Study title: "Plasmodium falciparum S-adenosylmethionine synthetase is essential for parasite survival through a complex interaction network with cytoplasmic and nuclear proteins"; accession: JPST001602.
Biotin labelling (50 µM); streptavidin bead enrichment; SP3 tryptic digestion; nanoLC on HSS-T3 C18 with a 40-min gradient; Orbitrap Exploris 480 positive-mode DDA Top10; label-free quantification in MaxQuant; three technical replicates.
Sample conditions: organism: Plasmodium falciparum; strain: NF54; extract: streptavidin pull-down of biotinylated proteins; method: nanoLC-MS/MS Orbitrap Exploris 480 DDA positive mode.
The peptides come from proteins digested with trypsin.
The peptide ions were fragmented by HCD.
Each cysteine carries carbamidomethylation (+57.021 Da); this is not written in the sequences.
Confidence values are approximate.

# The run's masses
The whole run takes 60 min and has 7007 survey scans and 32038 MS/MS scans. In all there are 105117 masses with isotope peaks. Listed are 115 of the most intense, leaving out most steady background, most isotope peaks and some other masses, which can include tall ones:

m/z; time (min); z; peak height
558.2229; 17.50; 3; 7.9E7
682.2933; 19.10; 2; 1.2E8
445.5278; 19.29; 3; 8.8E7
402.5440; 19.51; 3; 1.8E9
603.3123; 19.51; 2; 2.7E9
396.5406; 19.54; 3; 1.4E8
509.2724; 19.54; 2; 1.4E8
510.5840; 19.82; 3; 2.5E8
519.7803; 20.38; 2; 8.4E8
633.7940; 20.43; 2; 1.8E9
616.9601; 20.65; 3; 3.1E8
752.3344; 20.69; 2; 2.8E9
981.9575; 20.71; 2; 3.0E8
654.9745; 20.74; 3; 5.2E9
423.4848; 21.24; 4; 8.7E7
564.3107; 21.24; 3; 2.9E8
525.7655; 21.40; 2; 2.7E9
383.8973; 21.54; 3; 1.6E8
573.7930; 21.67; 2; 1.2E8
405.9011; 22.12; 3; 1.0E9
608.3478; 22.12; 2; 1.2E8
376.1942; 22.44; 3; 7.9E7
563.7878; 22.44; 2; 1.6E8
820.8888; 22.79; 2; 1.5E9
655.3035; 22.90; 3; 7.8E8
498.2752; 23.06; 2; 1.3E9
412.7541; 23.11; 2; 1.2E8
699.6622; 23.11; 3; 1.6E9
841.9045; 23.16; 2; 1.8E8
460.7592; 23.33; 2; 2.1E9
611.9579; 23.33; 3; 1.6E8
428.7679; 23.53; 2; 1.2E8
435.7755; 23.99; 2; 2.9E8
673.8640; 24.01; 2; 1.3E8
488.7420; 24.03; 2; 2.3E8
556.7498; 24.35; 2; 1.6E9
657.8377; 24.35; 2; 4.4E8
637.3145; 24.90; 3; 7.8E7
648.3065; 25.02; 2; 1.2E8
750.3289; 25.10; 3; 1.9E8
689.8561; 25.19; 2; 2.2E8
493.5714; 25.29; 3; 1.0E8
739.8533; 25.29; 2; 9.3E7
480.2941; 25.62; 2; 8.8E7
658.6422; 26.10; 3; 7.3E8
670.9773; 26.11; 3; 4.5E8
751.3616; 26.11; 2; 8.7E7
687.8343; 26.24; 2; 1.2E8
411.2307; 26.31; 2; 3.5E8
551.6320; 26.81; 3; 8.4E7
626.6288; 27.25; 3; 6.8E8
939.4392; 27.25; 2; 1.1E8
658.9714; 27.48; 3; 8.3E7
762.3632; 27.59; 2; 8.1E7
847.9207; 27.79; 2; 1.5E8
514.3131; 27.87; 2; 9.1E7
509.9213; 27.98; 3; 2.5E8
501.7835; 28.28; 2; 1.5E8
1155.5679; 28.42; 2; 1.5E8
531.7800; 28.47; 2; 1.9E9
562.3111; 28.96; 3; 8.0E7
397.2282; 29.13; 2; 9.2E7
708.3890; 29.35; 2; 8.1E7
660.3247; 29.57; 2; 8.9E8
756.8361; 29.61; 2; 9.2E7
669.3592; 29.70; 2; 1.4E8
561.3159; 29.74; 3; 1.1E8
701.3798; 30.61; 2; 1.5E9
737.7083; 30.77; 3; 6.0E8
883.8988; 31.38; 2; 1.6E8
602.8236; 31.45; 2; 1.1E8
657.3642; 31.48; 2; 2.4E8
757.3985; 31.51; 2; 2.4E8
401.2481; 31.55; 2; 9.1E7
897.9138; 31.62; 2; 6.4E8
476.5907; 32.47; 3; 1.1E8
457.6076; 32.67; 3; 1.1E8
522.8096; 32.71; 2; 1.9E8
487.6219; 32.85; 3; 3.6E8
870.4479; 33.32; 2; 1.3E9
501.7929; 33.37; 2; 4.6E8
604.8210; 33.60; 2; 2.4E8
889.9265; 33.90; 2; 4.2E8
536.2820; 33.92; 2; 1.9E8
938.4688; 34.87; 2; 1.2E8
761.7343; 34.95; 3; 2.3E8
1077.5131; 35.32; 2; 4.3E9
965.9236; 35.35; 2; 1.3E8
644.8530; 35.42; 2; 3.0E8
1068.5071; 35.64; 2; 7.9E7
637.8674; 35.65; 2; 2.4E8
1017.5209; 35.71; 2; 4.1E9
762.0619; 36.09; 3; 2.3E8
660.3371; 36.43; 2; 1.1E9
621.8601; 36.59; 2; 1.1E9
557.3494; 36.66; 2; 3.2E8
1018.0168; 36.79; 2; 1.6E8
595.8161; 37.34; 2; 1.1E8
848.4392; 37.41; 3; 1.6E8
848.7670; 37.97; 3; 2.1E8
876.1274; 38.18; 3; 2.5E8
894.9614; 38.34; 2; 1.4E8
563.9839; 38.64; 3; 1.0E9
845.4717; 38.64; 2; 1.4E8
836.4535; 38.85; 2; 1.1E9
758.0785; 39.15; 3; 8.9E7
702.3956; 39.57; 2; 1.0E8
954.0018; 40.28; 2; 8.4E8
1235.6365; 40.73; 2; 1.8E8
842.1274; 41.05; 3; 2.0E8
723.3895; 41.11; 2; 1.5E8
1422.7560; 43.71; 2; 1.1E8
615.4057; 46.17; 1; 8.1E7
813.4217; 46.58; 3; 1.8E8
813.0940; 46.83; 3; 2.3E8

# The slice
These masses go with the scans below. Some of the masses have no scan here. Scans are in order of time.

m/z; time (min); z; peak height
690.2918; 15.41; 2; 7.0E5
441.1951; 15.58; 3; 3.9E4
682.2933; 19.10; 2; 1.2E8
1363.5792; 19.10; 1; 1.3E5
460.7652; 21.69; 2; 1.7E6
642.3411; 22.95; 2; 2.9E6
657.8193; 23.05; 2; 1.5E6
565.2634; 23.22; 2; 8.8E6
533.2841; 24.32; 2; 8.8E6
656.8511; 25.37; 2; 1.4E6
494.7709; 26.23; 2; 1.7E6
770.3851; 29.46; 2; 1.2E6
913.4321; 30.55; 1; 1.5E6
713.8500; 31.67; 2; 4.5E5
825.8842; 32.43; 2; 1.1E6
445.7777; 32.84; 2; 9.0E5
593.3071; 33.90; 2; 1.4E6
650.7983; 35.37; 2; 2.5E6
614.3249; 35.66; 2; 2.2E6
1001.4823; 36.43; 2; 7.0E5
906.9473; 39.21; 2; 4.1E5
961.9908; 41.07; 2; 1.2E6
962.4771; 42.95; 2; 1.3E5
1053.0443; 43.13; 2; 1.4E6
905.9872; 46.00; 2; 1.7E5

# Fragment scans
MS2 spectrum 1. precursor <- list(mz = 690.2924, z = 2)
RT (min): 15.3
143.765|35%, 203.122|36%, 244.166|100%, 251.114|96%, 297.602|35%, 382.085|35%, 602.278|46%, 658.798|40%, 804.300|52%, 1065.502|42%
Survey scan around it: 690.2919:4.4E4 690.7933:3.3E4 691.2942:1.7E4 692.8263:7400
Fragment annotation: y2+ +PK (244.166), b2+ +[Acetyl]-AH (251.114), b6+ (804.300)
Proposed peptides:
#1 [Acetyl]-AHCTEYM[Oxidation]NAPK 0.90

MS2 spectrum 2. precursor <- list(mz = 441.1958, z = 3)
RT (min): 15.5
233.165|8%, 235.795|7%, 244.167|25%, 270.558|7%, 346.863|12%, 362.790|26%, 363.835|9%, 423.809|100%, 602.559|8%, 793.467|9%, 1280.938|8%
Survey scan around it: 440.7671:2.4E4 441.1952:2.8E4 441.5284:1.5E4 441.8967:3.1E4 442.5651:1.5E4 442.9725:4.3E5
Fragment annotation: y2+ +PK (244.167)
Proposed peptides:
#1 AHCTEYMNAPK 0.60
#2 other 0.40

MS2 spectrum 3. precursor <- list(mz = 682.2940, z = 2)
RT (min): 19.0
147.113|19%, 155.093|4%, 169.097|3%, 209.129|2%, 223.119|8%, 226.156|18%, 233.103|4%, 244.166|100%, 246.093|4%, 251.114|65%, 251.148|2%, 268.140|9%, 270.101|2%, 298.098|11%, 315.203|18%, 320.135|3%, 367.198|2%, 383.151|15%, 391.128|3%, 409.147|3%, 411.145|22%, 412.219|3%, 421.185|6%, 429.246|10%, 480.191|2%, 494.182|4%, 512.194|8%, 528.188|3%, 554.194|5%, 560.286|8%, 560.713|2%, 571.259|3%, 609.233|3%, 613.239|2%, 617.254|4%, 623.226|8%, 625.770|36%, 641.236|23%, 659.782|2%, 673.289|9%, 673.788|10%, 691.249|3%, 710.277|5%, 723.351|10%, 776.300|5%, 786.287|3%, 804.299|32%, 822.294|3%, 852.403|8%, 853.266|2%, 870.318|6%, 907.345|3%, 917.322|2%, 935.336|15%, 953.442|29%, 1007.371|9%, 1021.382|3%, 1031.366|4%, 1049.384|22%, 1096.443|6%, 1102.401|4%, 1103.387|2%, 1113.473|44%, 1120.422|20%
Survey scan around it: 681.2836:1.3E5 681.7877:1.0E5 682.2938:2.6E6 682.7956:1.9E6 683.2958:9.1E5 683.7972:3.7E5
Compared with scan 1, this peptide measures about 16.00 Da lighter. Shared peaks include scan 1's b2+, b6+ and y2+.
Fragment annotation: y1+ +K (147.113), y2+ +P (244.166), y3+ +A (315.203), y4+ +N (429.246), y5+ +M (560.286), y6+ +Y (723.351), y8+ +TE (953.442), y9+ +C (1113.473), y10++ +H (625.770), b2+ +[Acetyl]-AH (251.114), b3+ +C (411.145), b4+ +T (512.194), b5+ +E (641.236), b6+ +Y (804.299), b7+ +M (935.336), b8+ +N (1049.384), b9+ +A (1120.422), b9++ (560.713), y2-H2O+ (226.156), y4-NH3+ (412.219), y9-NH3+ (1096.443), y10-NH3++ (617.254), b2-H2O+ (233.103), b4-H2O+ (494.182), b5-H2O+ (623.226), b6-H2O+ (786.287), b7-H2O+ (917.322), b8-H2O+ (1031.366), b9-H2O+ (1102.401), b9-NH3+ (1103.387), a2+ (223.119), a3+ (383.151), a5+ (613.239), a6+ (776.300), a7+ (907.345), a8+ (1021.382), precursor-H2O++ (673.289), internal AP (169.097), internal MN (246.093), internal HC-CO (270.101), internal HC (298.098), internal CTE (391.128), internal YMNA (480.191), internal HCTE (528.188), internal CTEY (554.194), precursor-H2O++ iso1 (673.788)
Proposed peptides:
#1 [Acetyl]-AHCTEYMNAPK 0.99

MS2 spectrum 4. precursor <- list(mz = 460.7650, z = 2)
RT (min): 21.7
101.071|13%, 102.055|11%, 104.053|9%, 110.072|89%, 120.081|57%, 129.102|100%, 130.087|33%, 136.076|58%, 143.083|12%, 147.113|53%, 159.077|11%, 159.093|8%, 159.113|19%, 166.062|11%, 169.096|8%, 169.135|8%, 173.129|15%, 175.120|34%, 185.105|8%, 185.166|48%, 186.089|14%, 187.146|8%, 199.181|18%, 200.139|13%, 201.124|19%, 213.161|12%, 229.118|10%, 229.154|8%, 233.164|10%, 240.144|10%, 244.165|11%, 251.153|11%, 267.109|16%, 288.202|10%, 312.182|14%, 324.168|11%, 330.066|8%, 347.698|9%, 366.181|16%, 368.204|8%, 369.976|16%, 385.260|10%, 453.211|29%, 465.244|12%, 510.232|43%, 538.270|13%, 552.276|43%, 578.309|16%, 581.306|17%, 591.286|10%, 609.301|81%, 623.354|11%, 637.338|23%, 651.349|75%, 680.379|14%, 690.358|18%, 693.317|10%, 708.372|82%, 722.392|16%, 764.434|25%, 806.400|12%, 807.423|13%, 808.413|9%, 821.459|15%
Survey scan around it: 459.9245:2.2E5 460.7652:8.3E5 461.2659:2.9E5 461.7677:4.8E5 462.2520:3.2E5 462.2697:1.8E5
Fragment annotation: y1+ +K (147.113), y4+ +NYN (538.270), y5+ +I (651.349), y6+ +G (708.372), b2+ +LV (213.161), y1-H2O+ (129.102), y1-NH3+ (130.087), a2+ (185.166), immonium Y (136.076)
Proposed peptides:
#1 LVGINYNK 0.85
#2 VIAQAGYAK 0.05
More than one peptide fits the precursor and some of the fragments.

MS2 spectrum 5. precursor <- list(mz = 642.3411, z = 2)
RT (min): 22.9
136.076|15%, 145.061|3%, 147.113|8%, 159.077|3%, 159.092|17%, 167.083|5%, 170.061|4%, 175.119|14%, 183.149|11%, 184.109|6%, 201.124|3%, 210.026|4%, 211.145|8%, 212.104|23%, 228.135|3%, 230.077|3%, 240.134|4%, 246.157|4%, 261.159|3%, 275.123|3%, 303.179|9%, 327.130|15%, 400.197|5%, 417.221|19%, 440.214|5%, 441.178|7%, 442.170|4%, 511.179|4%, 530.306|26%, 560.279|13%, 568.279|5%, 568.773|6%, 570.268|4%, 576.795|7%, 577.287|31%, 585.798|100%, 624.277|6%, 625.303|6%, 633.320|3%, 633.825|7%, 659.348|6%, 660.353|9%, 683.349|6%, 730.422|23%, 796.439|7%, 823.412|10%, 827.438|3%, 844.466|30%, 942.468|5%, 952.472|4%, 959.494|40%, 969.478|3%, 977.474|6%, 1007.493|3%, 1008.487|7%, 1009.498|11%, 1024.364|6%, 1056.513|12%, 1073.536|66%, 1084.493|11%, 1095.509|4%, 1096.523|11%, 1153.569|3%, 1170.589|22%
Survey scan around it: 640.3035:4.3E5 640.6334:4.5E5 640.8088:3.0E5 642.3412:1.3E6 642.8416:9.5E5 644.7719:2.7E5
Fragment annotation: y1+ +R (175.119), y2+ +Q (303.179), y3+ +N (417.221), y4+ +L (530.306), y6+ +SL (730.422), y7+ +N (844.466), y8+ +D (959.494), y9+ +N (1073.536), y10+ +P (1170.589), y10++ (585.798), b2+ +IP (211.145), b4+ +ND (440.214), y3-NH3+ (400.197), y7-NH3+ (827.438), y8-NH3+ (942.468), y9-NH3+ (1056.513), y10-NH3+ (1153.569), y10-H2O++ (576.795), y10-NH3++ (577.287), a2+ (183.149), precursor-NH3++ (633.825), internal PN-CO (184.109), internal SL (201.124), internal PN (212.104), internal LN (228.135), internal ND (230.077), internal PND (327.130)
Proposed peptides:
#1 IPNDNSLLNQR 0.99

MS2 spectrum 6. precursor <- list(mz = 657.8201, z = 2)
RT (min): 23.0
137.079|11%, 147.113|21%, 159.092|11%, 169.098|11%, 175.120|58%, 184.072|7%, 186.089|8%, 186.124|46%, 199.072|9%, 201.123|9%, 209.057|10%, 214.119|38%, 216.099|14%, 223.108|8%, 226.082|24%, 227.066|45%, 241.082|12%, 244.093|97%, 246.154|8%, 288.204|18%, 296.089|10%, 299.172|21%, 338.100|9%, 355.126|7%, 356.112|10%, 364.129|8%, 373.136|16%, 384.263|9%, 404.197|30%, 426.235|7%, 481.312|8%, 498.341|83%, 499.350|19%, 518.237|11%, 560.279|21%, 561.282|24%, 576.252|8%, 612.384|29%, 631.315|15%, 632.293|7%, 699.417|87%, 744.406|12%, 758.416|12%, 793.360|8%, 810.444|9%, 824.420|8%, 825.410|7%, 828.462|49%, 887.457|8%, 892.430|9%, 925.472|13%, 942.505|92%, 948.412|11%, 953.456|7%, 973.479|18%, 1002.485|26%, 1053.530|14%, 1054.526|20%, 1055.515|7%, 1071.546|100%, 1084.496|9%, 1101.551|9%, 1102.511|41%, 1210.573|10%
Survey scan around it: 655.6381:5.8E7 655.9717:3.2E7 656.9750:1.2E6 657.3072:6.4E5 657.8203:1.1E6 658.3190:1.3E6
Fragment annotation: y1+ +R (175.120), y2+ +L (288.204), y4+ +PL (498.341), y5+ +N (612.384), y6+ +S (699.417), y7+ +E (828.462), y8+ +N (942.505), y9+ +E (1071.546), b2+ +DQ (244.093), b3+ +E (373.136), y3-NH3+ (384.263), y4-NH3+ (481.312), y7-H2O+ (810.444), y8-NH3+ (925.472), y9-H2O+ (1053.530), y9-NH3+ (1054.526), b2-H2O+ (226.082), b2-NH3+ (227.066), b3-H2O+ (355.126), b3-NH3+ (356.112), a2+ (216.099)
Proposed peptides:
#1 DQENESNPLLR 0.99

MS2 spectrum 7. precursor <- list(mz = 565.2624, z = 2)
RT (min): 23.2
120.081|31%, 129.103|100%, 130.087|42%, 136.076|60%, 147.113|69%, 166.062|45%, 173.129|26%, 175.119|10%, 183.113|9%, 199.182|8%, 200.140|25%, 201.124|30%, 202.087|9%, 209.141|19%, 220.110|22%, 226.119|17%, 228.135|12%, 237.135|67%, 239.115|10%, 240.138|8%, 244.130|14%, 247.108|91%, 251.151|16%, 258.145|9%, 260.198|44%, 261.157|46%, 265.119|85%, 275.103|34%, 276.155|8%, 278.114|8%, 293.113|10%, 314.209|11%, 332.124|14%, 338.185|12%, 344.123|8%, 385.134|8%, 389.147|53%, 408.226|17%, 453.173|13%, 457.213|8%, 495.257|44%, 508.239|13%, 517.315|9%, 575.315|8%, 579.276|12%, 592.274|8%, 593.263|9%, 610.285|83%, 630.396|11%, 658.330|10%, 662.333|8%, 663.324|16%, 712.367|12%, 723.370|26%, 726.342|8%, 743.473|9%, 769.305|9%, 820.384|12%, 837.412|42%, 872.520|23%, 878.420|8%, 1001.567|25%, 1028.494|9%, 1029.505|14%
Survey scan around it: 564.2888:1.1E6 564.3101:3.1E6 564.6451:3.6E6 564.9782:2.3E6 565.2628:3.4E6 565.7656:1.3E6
Fragment annotation: y1+ +K (147.113), y2+ +N (261.157), y3+ +F (408.226), y4+ +S (495.257), y5+ +D (610.285), y6+ +I (723.370), y7+ +N (837.412), b2+ +EY (293.113), y1-H2O+ (129.103), y1-NH3+ (130.087), y2-NH3+ (244.130), y5-H2O+ (592.274), y5-NH3+ (593.263), y7-NH3+ (820.384), b2-H2O+ (275.103), b3-H2O+ (389.147), a2+ (265.119), internal NI-CO (200.140), internal NI (228.135), internal YN (278.114), immonium F (120.081), immonium Y (136.076)
Proposed peptides:
#1 EYNIDSFNK 0.99

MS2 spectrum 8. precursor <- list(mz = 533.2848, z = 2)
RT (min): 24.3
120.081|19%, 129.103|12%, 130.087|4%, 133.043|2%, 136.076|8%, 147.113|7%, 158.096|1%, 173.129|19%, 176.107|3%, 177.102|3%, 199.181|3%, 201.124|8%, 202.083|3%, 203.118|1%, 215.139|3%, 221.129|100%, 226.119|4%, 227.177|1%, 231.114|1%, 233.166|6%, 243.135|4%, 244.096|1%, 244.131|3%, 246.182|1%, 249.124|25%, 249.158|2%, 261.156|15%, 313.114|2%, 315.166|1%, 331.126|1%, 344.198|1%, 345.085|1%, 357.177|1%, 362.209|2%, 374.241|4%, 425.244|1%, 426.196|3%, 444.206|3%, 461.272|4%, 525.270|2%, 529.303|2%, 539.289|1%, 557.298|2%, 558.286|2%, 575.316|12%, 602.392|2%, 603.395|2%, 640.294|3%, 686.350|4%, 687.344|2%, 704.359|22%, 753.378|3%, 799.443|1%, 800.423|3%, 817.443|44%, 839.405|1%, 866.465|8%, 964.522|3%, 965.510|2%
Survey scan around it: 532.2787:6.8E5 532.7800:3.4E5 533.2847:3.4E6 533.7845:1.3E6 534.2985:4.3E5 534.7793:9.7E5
Fragment annotation: y1+ +K (147.113), y2+ +N (261.156), y3+ +L (374.241), y4+ +S (461.272), y5+ +N (575.316), y6+ +E (704.359), y7+ +L (817.443), y8+ +F (964.522), b2+ +TF (249.124), b3+ +L (362.209), y1-H2O+ (129.103), y1-NH3+ (130.087), y2-NH3+ (244.131), y5-NH3+ (558.286), y6-H2O+ (686.350), y7-NH3+ (800.423), b2-H2O+ (231.114), b3-H2O+ (344.198), a2+ (221.129), internal NS (202.083), internal LE-CO (215.139), internal LE (243.135), internal EN (244.096), internal ENS-H2O (313.114), internal NSL (315.166), internal ENS (331.126), internal LEN (357.177), immonium F (120.081)
Proposed peptides:
#1 TFLENSLNK 0.99
Probable co-eluting peptide: TVLLDTYNK [z=2] - b2+ (201.124), y4+ (525.270), y5+ (640.294), y6+ (753.378), y7+ (866.465)

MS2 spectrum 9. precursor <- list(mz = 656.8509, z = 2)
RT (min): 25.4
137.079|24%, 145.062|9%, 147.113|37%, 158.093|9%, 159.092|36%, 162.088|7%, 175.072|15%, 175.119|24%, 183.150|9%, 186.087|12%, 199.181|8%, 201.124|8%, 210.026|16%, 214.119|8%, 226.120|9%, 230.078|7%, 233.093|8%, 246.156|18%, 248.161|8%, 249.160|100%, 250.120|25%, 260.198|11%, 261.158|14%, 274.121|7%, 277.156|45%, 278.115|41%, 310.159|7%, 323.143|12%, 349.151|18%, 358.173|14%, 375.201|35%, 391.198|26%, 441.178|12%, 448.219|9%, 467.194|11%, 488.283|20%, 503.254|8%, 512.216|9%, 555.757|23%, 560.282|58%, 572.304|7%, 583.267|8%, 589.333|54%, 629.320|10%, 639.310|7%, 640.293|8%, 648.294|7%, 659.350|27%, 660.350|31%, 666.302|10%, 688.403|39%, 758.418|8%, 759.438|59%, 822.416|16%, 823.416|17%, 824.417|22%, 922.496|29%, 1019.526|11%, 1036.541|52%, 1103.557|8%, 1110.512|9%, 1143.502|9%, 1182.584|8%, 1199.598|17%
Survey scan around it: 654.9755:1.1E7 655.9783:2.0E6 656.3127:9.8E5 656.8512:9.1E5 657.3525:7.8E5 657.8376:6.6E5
Fragment annotation: y1+ +K (147.113), y2+ +N (261.158), y3+ +N (375.201), y4+ +L (488.283), y5+ +T (589.333), y6+ +V (688.403), y7+ +A (759.438), y8+ +Y (922.496), y9+ +N (1036.541), y10+ +Y (1199.598), b2+ +IY (277.156), b3+ +N (391.198), y3-NH3+ (358.173), y5-NH3+ (572.304), y9-NH3+ (1019.526), y10-NH3+ (1182.584), a2+ (249.160), internal VT (201.124), internal YN-CO (250.120), internal YN (278.115), internal NYA (349.151), internal YNY (441.178), internal NYAV (448.219), internal YNYA (512.216)
Proposed peptides:
#1 IYNYAVTLNNK 0.99

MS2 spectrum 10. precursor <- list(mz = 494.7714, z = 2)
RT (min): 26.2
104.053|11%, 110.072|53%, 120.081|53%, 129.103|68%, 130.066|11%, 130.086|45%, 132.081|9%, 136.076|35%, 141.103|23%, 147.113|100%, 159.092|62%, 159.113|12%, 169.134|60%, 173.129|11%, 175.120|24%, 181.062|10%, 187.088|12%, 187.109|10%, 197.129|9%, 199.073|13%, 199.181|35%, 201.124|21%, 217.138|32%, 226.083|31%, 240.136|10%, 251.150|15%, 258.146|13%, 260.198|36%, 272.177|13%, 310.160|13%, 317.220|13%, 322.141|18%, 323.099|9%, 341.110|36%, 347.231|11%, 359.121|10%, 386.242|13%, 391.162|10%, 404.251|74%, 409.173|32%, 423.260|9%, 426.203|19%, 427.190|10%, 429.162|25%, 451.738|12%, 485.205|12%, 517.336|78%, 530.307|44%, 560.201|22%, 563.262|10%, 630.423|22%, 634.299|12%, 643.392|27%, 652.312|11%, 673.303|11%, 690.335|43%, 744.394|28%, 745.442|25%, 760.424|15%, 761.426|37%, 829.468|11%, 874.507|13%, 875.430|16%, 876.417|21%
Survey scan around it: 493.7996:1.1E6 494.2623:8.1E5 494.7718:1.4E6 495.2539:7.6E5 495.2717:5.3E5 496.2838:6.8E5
Fragment annotation: y1+ +K (147.113), y2+ +L (260.198), y3+ +S (347.231), y4+ +G (404.251), y5+ +I (517.336), y6+ +I (630.423), y7+ +D (745.442), b3+ +END (359.121), y1-H2O+ (129.103), y1-NH3+ (130.086), y4-H2O+ (386.242), b2-H2O+ (226.083), b3-H2O+ (341.110), internal IGS-H2O (240.136), internal IGS (258.146)
Proposed peptides:
#1 ENDIIGSLK 0.99

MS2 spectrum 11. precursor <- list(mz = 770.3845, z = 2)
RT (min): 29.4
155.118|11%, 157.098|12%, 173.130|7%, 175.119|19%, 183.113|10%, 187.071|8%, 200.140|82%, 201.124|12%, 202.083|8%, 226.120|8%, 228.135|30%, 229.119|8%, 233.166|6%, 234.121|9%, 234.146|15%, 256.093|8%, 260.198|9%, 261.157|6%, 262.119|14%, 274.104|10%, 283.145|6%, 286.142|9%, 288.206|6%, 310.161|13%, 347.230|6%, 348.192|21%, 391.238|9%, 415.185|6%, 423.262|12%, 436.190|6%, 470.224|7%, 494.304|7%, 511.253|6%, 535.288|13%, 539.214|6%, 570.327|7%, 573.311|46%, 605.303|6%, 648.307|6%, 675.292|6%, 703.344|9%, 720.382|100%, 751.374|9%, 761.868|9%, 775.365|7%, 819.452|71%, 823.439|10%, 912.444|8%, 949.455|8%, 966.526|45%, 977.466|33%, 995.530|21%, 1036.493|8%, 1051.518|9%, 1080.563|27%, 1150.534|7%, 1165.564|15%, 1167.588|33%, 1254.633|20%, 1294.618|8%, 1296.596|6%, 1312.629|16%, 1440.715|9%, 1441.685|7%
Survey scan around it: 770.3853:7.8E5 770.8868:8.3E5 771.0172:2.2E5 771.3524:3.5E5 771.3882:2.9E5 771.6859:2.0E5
Fragment annotation: y1+ +R (175.119), y2+ +I (288.206), y5+ +GNN (573.311), y6+ +F (720.382), y7+ +V (819.452), y8+ +F (966.526), y9+ +N (1080.563), y10+ +S (1167.588), y11+ +S (1254.633), b2+ +VG (157.098), b3+ +E (286.142), y6-NH3+ (703.344), b9-H2O+ (949.455), precursor-NH3++ (761.868), internal GE (187.071), internal NI-CO (200.140), internal SN (202.083), internal NI (228.135), internal GES-H2O (256.093), internal NF (262.119), internal GES (274.104)
Proposed peptides:
#1 VGESSNFVFGNNIR 0.99

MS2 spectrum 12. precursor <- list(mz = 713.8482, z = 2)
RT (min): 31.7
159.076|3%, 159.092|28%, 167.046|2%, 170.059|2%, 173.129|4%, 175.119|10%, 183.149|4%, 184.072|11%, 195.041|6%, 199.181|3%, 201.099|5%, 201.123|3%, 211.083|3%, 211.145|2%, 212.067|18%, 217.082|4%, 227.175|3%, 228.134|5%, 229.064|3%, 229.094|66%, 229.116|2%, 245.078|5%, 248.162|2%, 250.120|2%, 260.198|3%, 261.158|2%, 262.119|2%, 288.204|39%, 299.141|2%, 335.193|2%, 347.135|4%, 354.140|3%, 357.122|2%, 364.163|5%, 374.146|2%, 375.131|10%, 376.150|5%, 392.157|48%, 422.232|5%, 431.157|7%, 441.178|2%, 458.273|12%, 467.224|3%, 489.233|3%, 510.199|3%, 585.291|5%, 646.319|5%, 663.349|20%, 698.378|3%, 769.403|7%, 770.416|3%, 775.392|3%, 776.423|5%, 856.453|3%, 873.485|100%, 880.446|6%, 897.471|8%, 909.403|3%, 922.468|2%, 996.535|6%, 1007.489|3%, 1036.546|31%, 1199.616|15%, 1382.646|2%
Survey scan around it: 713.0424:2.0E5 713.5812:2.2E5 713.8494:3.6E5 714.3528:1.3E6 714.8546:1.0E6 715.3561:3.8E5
Fragment annotation: y2+ +TK (248.162), y3+ +S (335.193), y4+ +S (422.232), y5+ +Y (585.291), y6+ +L (698.378), y7+ +A (769.403), y8+ +Q (897.471), y9+ +V (996.535), b2+ +DE (245.078), b3+ +W (431.157), y8-NH3+ (880.446), a2+ (217.082), immonium W (159.092)
Proposed peptides:
#1 DEWVQALYSSTK 0.90

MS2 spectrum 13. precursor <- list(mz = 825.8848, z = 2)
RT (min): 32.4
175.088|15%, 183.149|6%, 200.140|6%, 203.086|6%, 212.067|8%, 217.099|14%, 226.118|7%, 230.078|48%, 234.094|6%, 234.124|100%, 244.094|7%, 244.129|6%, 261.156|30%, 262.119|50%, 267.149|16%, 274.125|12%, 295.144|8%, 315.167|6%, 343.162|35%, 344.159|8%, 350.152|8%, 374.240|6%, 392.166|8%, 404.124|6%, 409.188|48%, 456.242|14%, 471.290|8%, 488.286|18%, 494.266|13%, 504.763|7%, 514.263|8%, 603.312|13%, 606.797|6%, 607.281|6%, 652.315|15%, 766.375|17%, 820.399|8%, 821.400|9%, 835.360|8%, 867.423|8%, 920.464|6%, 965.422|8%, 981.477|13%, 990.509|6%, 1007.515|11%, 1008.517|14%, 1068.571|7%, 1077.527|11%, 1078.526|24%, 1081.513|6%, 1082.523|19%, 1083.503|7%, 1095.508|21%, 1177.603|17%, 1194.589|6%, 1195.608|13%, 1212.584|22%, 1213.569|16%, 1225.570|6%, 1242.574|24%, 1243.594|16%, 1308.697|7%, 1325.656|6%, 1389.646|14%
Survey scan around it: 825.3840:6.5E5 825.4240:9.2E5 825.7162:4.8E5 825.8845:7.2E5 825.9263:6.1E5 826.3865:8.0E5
Fragment annotation: y2+ +NK (261.156), y3+ +I (374.240), y4+ +N (488.286), y5+ +D (603.312), y6+ +Y (766.375), y7+ +T (867.423), y9+ +NN (1095.508), y10+ +F (1242.574), y11+ +F (1389.646), b2+ +NF (262.119), b3+ +F (409.188), y2-NH3+ (244.129), b3-NH3+ (392.166), a2+ (234.124), internal DN (230.078), internal FF-CO (267.149), internal FF (295.144), internal DNI (343.162)
Proposed peptides:
#1 NFFFNNTYDNINK 0.99

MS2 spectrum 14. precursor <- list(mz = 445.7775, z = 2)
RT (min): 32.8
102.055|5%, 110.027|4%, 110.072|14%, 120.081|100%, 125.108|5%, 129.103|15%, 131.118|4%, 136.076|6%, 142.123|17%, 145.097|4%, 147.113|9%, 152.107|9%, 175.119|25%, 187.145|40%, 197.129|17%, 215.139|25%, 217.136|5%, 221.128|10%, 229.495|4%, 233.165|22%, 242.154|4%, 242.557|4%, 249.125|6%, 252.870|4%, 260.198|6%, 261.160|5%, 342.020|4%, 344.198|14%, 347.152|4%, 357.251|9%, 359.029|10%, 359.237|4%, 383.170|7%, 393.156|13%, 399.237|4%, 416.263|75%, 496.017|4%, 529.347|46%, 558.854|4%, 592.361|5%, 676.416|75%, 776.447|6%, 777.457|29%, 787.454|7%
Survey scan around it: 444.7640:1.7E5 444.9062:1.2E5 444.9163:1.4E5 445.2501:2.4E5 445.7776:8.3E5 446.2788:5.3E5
Fragment annotation: y1+ +R (175.119), y3+ +AL (359.237), y4+ +G (416.263), y5+ +I (529.347), y6+ +F (676.416), y7+ +T (777.457), b2+ +LT (215.139), y4-NH3+ (399.237), b2-H2O+ (197.129), b3-H2O+ (344.198), a2+ (187.145), internal TF-CO (221.128), internal FI-CO (233.165), internal TF (249.125), internal FI (261.160), immonium F (120.081)
Proposed peptides:
#1 LTFIGALR 0.99

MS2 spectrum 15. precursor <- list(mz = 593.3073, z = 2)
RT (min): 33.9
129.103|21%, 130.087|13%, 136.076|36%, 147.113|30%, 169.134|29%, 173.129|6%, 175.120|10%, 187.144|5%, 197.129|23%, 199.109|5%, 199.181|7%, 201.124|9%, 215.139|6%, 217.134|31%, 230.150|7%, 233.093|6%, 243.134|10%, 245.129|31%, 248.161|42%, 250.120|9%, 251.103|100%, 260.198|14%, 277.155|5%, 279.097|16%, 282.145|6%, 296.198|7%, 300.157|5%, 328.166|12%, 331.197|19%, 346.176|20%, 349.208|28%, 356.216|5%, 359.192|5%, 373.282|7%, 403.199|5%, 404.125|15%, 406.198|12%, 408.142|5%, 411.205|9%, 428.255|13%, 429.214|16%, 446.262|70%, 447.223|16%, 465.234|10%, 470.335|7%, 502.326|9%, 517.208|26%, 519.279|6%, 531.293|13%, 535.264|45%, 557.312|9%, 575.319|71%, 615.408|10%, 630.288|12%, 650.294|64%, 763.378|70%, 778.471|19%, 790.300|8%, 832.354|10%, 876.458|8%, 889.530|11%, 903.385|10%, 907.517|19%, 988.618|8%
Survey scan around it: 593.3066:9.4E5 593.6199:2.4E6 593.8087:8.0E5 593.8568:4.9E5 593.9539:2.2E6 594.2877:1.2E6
Fragment annotation: y1+ +K (147.113), y2+ +L (260.198), y3+ +I (373.282), y4+ +E (502.326), y5+ +I (615.408), y6+ +Y (778.471), y7+ +E (907.517), b2+ +DY (279.097), b3+ +E (408.142), y1-H2O+ (129.103), y1-NH3+ (130.087), a2+ (251.103), internal IEI (356.216), internal EYI (406.198), internal YIEI (519.279), immonium Y (136.076)
Proposed peptides:
#1 DYEYIEILK 0.99

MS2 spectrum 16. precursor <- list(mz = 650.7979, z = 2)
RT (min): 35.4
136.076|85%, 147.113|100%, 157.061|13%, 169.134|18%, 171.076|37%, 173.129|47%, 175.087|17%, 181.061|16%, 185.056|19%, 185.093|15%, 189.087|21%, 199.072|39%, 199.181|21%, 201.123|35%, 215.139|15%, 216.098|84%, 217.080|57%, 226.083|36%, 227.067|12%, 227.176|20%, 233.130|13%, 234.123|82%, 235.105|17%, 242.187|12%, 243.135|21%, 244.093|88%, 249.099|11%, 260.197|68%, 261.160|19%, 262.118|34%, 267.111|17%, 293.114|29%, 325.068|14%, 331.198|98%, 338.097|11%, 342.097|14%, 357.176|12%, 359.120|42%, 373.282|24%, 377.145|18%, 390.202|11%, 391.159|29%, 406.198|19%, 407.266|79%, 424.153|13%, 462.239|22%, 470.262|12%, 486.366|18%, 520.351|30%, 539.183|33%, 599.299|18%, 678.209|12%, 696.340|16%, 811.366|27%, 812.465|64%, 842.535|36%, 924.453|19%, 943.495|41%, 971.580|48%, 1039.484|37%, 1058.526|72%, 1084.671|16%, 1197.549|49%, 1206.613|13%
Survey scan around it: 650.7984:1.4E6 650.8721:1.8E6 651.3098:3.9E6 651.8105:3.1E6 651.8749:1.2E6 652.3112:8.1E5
Fragment annotation: y1+ +K (147.113), y3+ +PS (331.198), y4+ +M (462.239), y6+ +SF (696.340), y7+ +D (811.366), y8+ +L (924.453), y9+ +D (1039.484), b2+ +NF (262.118), b3+ +D (377.145), a2+ (234.123)
Proposed peptides:
#1 NFDLDSFMPSK 0.99

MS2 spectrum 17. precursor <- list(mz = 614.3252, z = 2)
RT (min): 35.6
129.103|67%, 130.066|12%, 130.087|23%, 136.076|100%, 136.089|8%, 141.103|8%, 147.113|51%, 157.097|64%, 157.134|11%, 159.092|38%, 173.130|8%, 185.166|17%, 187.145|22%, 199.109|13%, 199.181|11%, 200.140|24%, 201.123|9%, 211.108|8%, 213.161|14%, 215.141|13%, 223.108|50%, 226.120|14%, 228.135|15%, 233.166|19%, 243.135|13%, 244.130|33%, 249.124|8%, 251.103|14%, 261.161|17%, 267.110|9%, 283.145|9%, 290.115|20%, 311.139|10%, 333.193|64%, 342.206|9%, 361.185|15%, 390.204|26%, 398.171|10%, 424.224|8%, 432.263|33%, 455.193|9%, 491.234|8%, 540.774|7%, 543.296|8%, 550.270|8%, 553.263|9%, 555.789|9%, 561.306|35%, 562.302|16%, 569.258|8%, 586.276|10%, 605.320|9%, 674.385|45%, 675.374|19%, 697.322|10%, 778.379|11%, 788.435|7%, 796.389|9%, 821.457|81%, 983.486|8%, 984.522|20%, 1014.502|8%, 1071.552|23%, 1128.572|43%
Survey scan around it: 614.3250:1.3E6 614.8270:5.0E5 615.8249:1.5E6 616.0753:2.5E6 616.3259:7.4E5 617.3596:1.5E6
Fragment annotation: y1+ +K (147.113), y2+ +W (333.193), y3+ +V (432.263), y4+ +E (561.306), y5+ +I (674.385), y6+ +F (821.457), y7+ +Y (984.522), y8+ +S (1071.552), y9+ +G (1128.572), b2+ +VG (157.097), b3+ +S (244.130), b7+ (796.389), y1-NH3+ (130.087), y4-H2O+ (543.296), y9-H2O++ (555.789), b3-H2O+ (226.120), b7-H2O+ (778.379), a2+ (129.103), precursor-H2O++ (605.320), internal IE-CO (215.141), internal SY-CO (223.108), internal FI-CO (233.166), internal IE (243.135), internal SY (251.103), internal FI (261.161), internal YF-CO (283.145), internal YF (311.139), internal IEV (342.206), internal FIE (390.204), internal SYF (398.171), internal YFI (424.224), internal GSYF (455.193), internal YFIE (553.263), immonium Y (136.076), immonium W (159.092)
Proposed peptides:
#1 VGSYFIEVWK 0.99

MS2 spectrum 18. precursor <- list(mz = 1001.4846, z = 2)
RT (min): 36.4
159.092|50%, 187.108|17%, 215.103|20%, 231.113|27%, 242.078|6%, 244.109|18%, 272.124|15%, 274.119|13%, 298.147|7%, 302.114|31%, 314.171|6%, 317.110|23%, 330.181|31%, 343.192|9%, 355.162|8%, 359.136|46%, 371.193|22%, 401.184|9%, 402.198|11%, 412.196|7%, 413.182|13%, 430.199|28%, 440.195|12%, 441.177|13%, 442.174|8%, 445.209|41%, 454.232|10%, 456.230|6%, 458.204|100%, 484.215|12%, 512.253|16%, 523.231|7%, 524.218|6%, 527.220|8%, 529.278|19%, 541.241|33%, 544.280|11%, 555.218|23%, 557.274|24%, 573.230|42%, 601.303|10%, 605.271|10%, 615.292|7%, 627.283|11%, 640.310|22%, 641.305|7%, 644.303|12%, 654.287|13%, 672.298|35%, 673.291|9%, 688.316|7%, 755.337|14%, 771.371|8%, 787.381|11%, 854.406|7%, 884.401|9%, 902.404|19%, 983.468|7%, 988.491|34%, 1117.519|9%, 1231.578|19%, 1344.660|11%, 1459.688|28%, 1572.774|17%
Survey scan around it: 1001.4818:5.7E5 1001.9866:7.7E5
Fragment annotation: y4+ (615.292), y7+ +PLY (988.491), y9+ +NE (1231.578), y10+ +L (1344.660), y11+ +D (1459.688), y12+ +I (1572.774), b3+ +DSN (317.110), b4+ +I (430.199), a4+ (402.198)
Proposed peptides:
#1 DSNIIDLNEPLYNYYR 0.99

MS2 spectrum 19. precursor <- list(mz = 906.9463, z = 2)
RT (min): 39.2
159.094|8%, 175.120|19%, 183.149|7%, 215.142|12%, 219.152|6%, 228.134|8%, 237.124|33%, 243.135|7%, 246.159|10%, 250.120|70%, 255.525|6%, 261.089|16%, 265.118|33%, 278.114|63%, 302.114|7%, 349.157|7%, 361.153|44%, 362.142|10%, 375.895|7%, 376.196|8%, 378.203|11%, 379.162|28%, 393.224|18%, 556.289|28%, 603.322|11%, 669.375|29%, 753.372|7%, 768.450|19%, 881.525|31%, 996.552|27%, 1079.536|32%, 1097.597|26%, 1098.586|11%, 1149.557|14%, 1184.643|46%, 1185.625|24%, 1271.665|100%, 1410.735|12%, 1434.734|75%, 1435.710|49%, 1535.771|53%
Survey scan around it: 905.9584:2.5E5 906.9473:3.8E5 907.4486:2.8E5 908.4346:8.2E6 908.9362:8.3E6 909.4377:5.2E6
Fragment annotation: y1+ +R (175.120), y2+ +A (246.159), y3+ +F (393.224), y4+ +Y (556.289), y5+ +L (669.375), y6+ +V (768.450), y7+ +L (881.525), y8+ +D (996.552), y9+ +T (1097.597), y10+ +S (1184.643), y11+ +S (1271.665), y12+ +Y (1434.734), y13+ +T (1535.771), b2+ +NY (278.114), b3+ +T (379.162), y3-NH3+ (376.196), b2-NH3+ (261.089), b3-H2O+ (361.153), b3-NH3+ (362.142), a2+ (250.120), internal YT-CO (237.124), internal YT (265.118)
Proposed peptides:
#1 NYTYSSTDLVLYFAR 0.99

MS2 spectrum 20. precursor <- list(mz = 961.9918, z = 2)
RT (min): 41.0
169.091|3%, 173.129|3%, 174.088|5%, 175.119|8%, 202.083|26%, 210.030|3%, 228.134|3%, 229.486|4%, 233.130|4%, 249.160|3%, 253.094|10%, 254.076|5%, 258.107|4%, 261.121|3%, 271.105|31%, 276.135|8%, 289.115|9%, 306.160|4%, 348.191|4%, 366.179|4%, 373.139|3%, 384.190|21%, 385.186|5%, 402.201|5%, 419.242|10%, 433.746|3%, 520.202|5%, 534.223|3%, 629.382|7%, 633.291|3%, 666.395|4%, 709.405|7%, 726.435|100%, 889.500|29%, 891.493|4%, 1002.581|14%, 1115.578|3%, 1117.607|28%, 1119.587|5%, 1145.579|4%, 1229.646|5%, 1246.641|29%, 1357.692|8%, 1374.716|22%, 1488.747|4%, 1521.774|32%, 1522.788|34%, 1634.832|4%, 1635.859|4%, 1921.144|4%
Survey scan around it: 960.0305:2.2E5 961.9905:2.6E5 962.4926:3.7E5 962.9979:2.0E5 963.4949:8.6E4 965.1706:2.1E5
Fragment annotation: y1+ +R (175.119), y2+ +M (306.160), y3+ +I (419.242), y5+ +PI (629.382), y6+ +P (726.435), y7+ +Y (889.500), y8+ +L (1002.581), y9+ +D (1117.607), y10+ +E (1246.641), y11+ +Q (1374.716), y12+ +F (1521.774), b2+ +NS (202.083), b3+ +S (289.115), b4+ +I (402.201), y6-NH3+ (709.405), y11-NH3+ (1357.692), b3-H2O+ (271.105), b4-H2O+ (384.190), a2+ (174.088), a3+ (261.121), internal QE (258.107), internal FQ (276.135), internal SIF (348.191), internal QED (373.139), internal FQED (520.202), y12+ iso1 (1522.788)
Proposed peptides:
#1 NSSIFQEDLYPPIIMR 0.99

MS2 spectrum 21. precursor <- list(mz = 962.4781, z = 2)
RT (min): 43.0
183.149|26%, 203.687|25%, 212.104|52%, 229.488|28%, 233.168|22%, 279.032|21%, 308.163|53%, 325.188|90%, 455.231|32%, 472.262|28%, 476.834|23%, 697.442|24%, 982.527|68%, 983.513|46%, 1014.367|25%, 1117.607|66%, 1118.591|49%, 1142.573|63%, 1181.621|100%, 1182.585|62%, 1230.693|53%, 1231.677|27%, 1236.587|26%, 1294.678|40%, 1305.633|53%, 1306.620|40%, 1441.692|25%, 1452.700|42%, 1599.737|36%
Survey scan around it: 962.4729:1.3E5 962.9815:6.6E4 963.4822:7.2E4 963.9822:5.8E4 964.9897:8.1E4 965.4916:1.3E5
Fragment annotation: y8+ (982.527), y9+ +C (1142.573), y10+ +Y (1305.633), y11+ +F (1452.700), y12+ +F (1599.737), b2+ +NP (212.104), b3+ +L (325.188), b4+ +F (472.262), b3-NH3+ (308.163), b4-NH3+ (455.231)
Proposed peptides:
#1 NPLFFYCPGLEYYIK 0.90

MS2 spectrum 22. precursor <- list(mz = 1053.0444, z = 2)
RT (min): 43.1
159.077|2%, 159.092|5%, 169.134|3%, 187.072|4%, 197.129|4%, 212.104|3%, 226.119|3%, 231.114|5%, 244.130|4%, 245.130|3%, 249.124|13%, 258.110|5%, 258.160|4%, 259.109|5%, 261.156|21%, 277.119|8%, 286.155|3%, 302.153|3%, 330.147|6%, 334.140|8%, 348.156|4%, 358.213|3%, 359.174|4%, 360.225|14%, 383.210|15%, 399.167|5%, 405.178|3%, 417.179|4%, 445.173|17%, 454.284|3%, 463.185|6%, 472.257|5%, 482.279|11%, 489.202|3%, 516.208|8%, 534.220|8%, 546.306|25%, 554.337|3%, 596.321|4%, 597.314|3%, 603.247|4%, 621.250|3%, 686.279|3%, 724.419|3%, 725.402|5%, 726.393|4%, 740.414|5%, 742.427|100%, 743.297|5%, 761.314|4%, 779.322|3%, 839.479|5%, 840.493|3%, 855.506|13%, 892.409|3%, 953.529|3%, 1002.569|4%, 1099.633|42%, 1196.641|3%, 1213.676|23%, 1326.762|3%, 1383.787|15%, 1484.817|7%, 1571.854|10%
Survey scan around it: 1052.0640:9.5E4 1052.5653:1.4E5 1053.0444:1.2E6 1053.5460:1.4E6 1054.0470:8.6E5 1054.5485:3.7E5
Fragment annotation: y2+ +NK (261.156), y3+ +V (360.225), y4+ +W (546.306), y6+ +PV (742.427), y7+ +L (855.506), y8+ +F (1002.569), y9+ +P (1099.633), y10+ +N (1213.676), y11+ +I (1326.762), y12+ +G (1383.787), y13+ +T (1484.817), y14+ +S (1571.854), b2+ +EF (277.119), b3+ +A (348.156), b4+ +D (463.185), b5+ +A (534.220), b6+ +S (621.250), b8+ +TG (779.322), b9+ +I (892.409), y2-NH3+ (244.130), y6-NH3+ (725.402), y10-NH3+ (1196.641), b2-H2O+ (259.109), b3-H2O+ (330.147), b4-H2O+ (445.173), b5-H2O+ (516.208), b6-H2O+ (603.247), b8-H2O+ (761.314), a2+ (249.124), internal AS (159.077), internal PV-CO (169.134), internal AD (187.072), internal PV (197.129), internal NP (212.104), internal PF (245.130), internal ADA (258.110), internal VW-CO (258.160), internal VW (286.155), internal FAD (334.140), internal PFL (358.213), internal NPF (359.174), internal PVW (383.210), internal FADA (405.178), internal INPF (472.257), internal PVWV (482.279), internal PFLPV (554.337), internal PVWVN (596.321), internal PFLPVW (740.414), immonium W (159.092)
Proposed peptides:
#1 EFADASTGINPFLPVWVNK 0.99

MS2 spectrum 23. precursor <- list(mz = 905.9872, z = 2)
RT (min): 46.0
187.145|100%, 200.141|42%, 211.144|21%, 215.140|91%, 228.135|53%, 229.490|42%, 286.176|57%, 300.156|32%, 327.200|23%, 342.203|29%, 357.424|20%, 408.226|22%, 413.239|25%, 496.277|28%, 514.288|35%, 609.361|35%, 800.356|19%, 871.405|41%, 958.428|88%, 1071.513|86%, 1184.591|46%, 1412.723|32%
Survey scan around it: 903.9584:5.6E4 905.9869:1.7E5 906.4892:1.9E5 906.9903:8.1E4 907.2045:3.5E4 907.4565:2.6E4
Fragment annotation: y3+ +NFK (408.226), y6+ +YND (800.356), y7+ +A (871.405), y8+ +S (958.428), y9+ +L (1071.513), y10+ +I (1184.591), y12+ +DL (1412.723), b2+ +TL (215.140), b3+ +A (286.176), b5+ +LD (514.288), b5-H2O+ (496.277), b6-H2O+ (609.361), a2+ (187.145), internal ALD (300.156), internal LDL (342.203), internal LALD (413.239)
Proposed peptides:
#1 TLALDLILSAYNDNFK 0.99

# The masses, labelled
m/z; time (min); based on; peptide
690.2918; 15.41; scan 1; [Acetyl]-AHCTEYM[Oxidation]NAPK
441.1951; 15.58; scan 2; AHCTEYMNAPK (uncertain)
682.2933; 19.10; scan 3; [Acetyl]-AHCTEYMNAPK
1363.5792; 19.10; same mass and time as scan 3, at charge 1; [Acetyl]-AHCTEYMNAPK
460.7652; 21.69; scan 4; LVGINYNK
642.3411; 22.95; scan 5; IPNDNSLLNQR
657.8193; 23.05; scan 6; DQENESNPLLR
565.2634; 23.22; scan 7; EYNIDSFNK
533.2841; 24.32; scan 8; TFLENSLNK
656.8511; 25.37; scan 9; IYNYAVTLNNK
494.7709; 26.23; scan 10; ENDIIGSLK
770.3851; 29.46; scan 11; VGESSNFVFGNNIR
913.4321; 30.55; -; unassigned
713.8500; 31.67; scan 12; DEWVQALYSSTK
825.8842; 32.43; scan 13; NFFFNNTYDNINK
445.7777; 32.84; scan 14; LTFIGALR
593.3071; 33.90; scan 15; DYEYIEILK
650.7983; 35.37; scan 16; NFDLDSFMPSK
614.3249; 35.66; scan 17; VGSYFIEVWK
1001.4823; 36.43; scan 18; DSNIIDLNEPLYNYYR
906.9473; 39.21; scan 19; NYTYSSTDLVLYFAR
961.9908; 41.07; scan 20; NSSIFQEDLYPPIIMR
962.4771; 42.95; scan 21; NPLFFYCPGLEYYIK
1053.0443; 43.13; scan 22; EFADASTGINPFLPVWVNK
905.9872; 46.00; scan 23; TLALDLILSAYNDNFK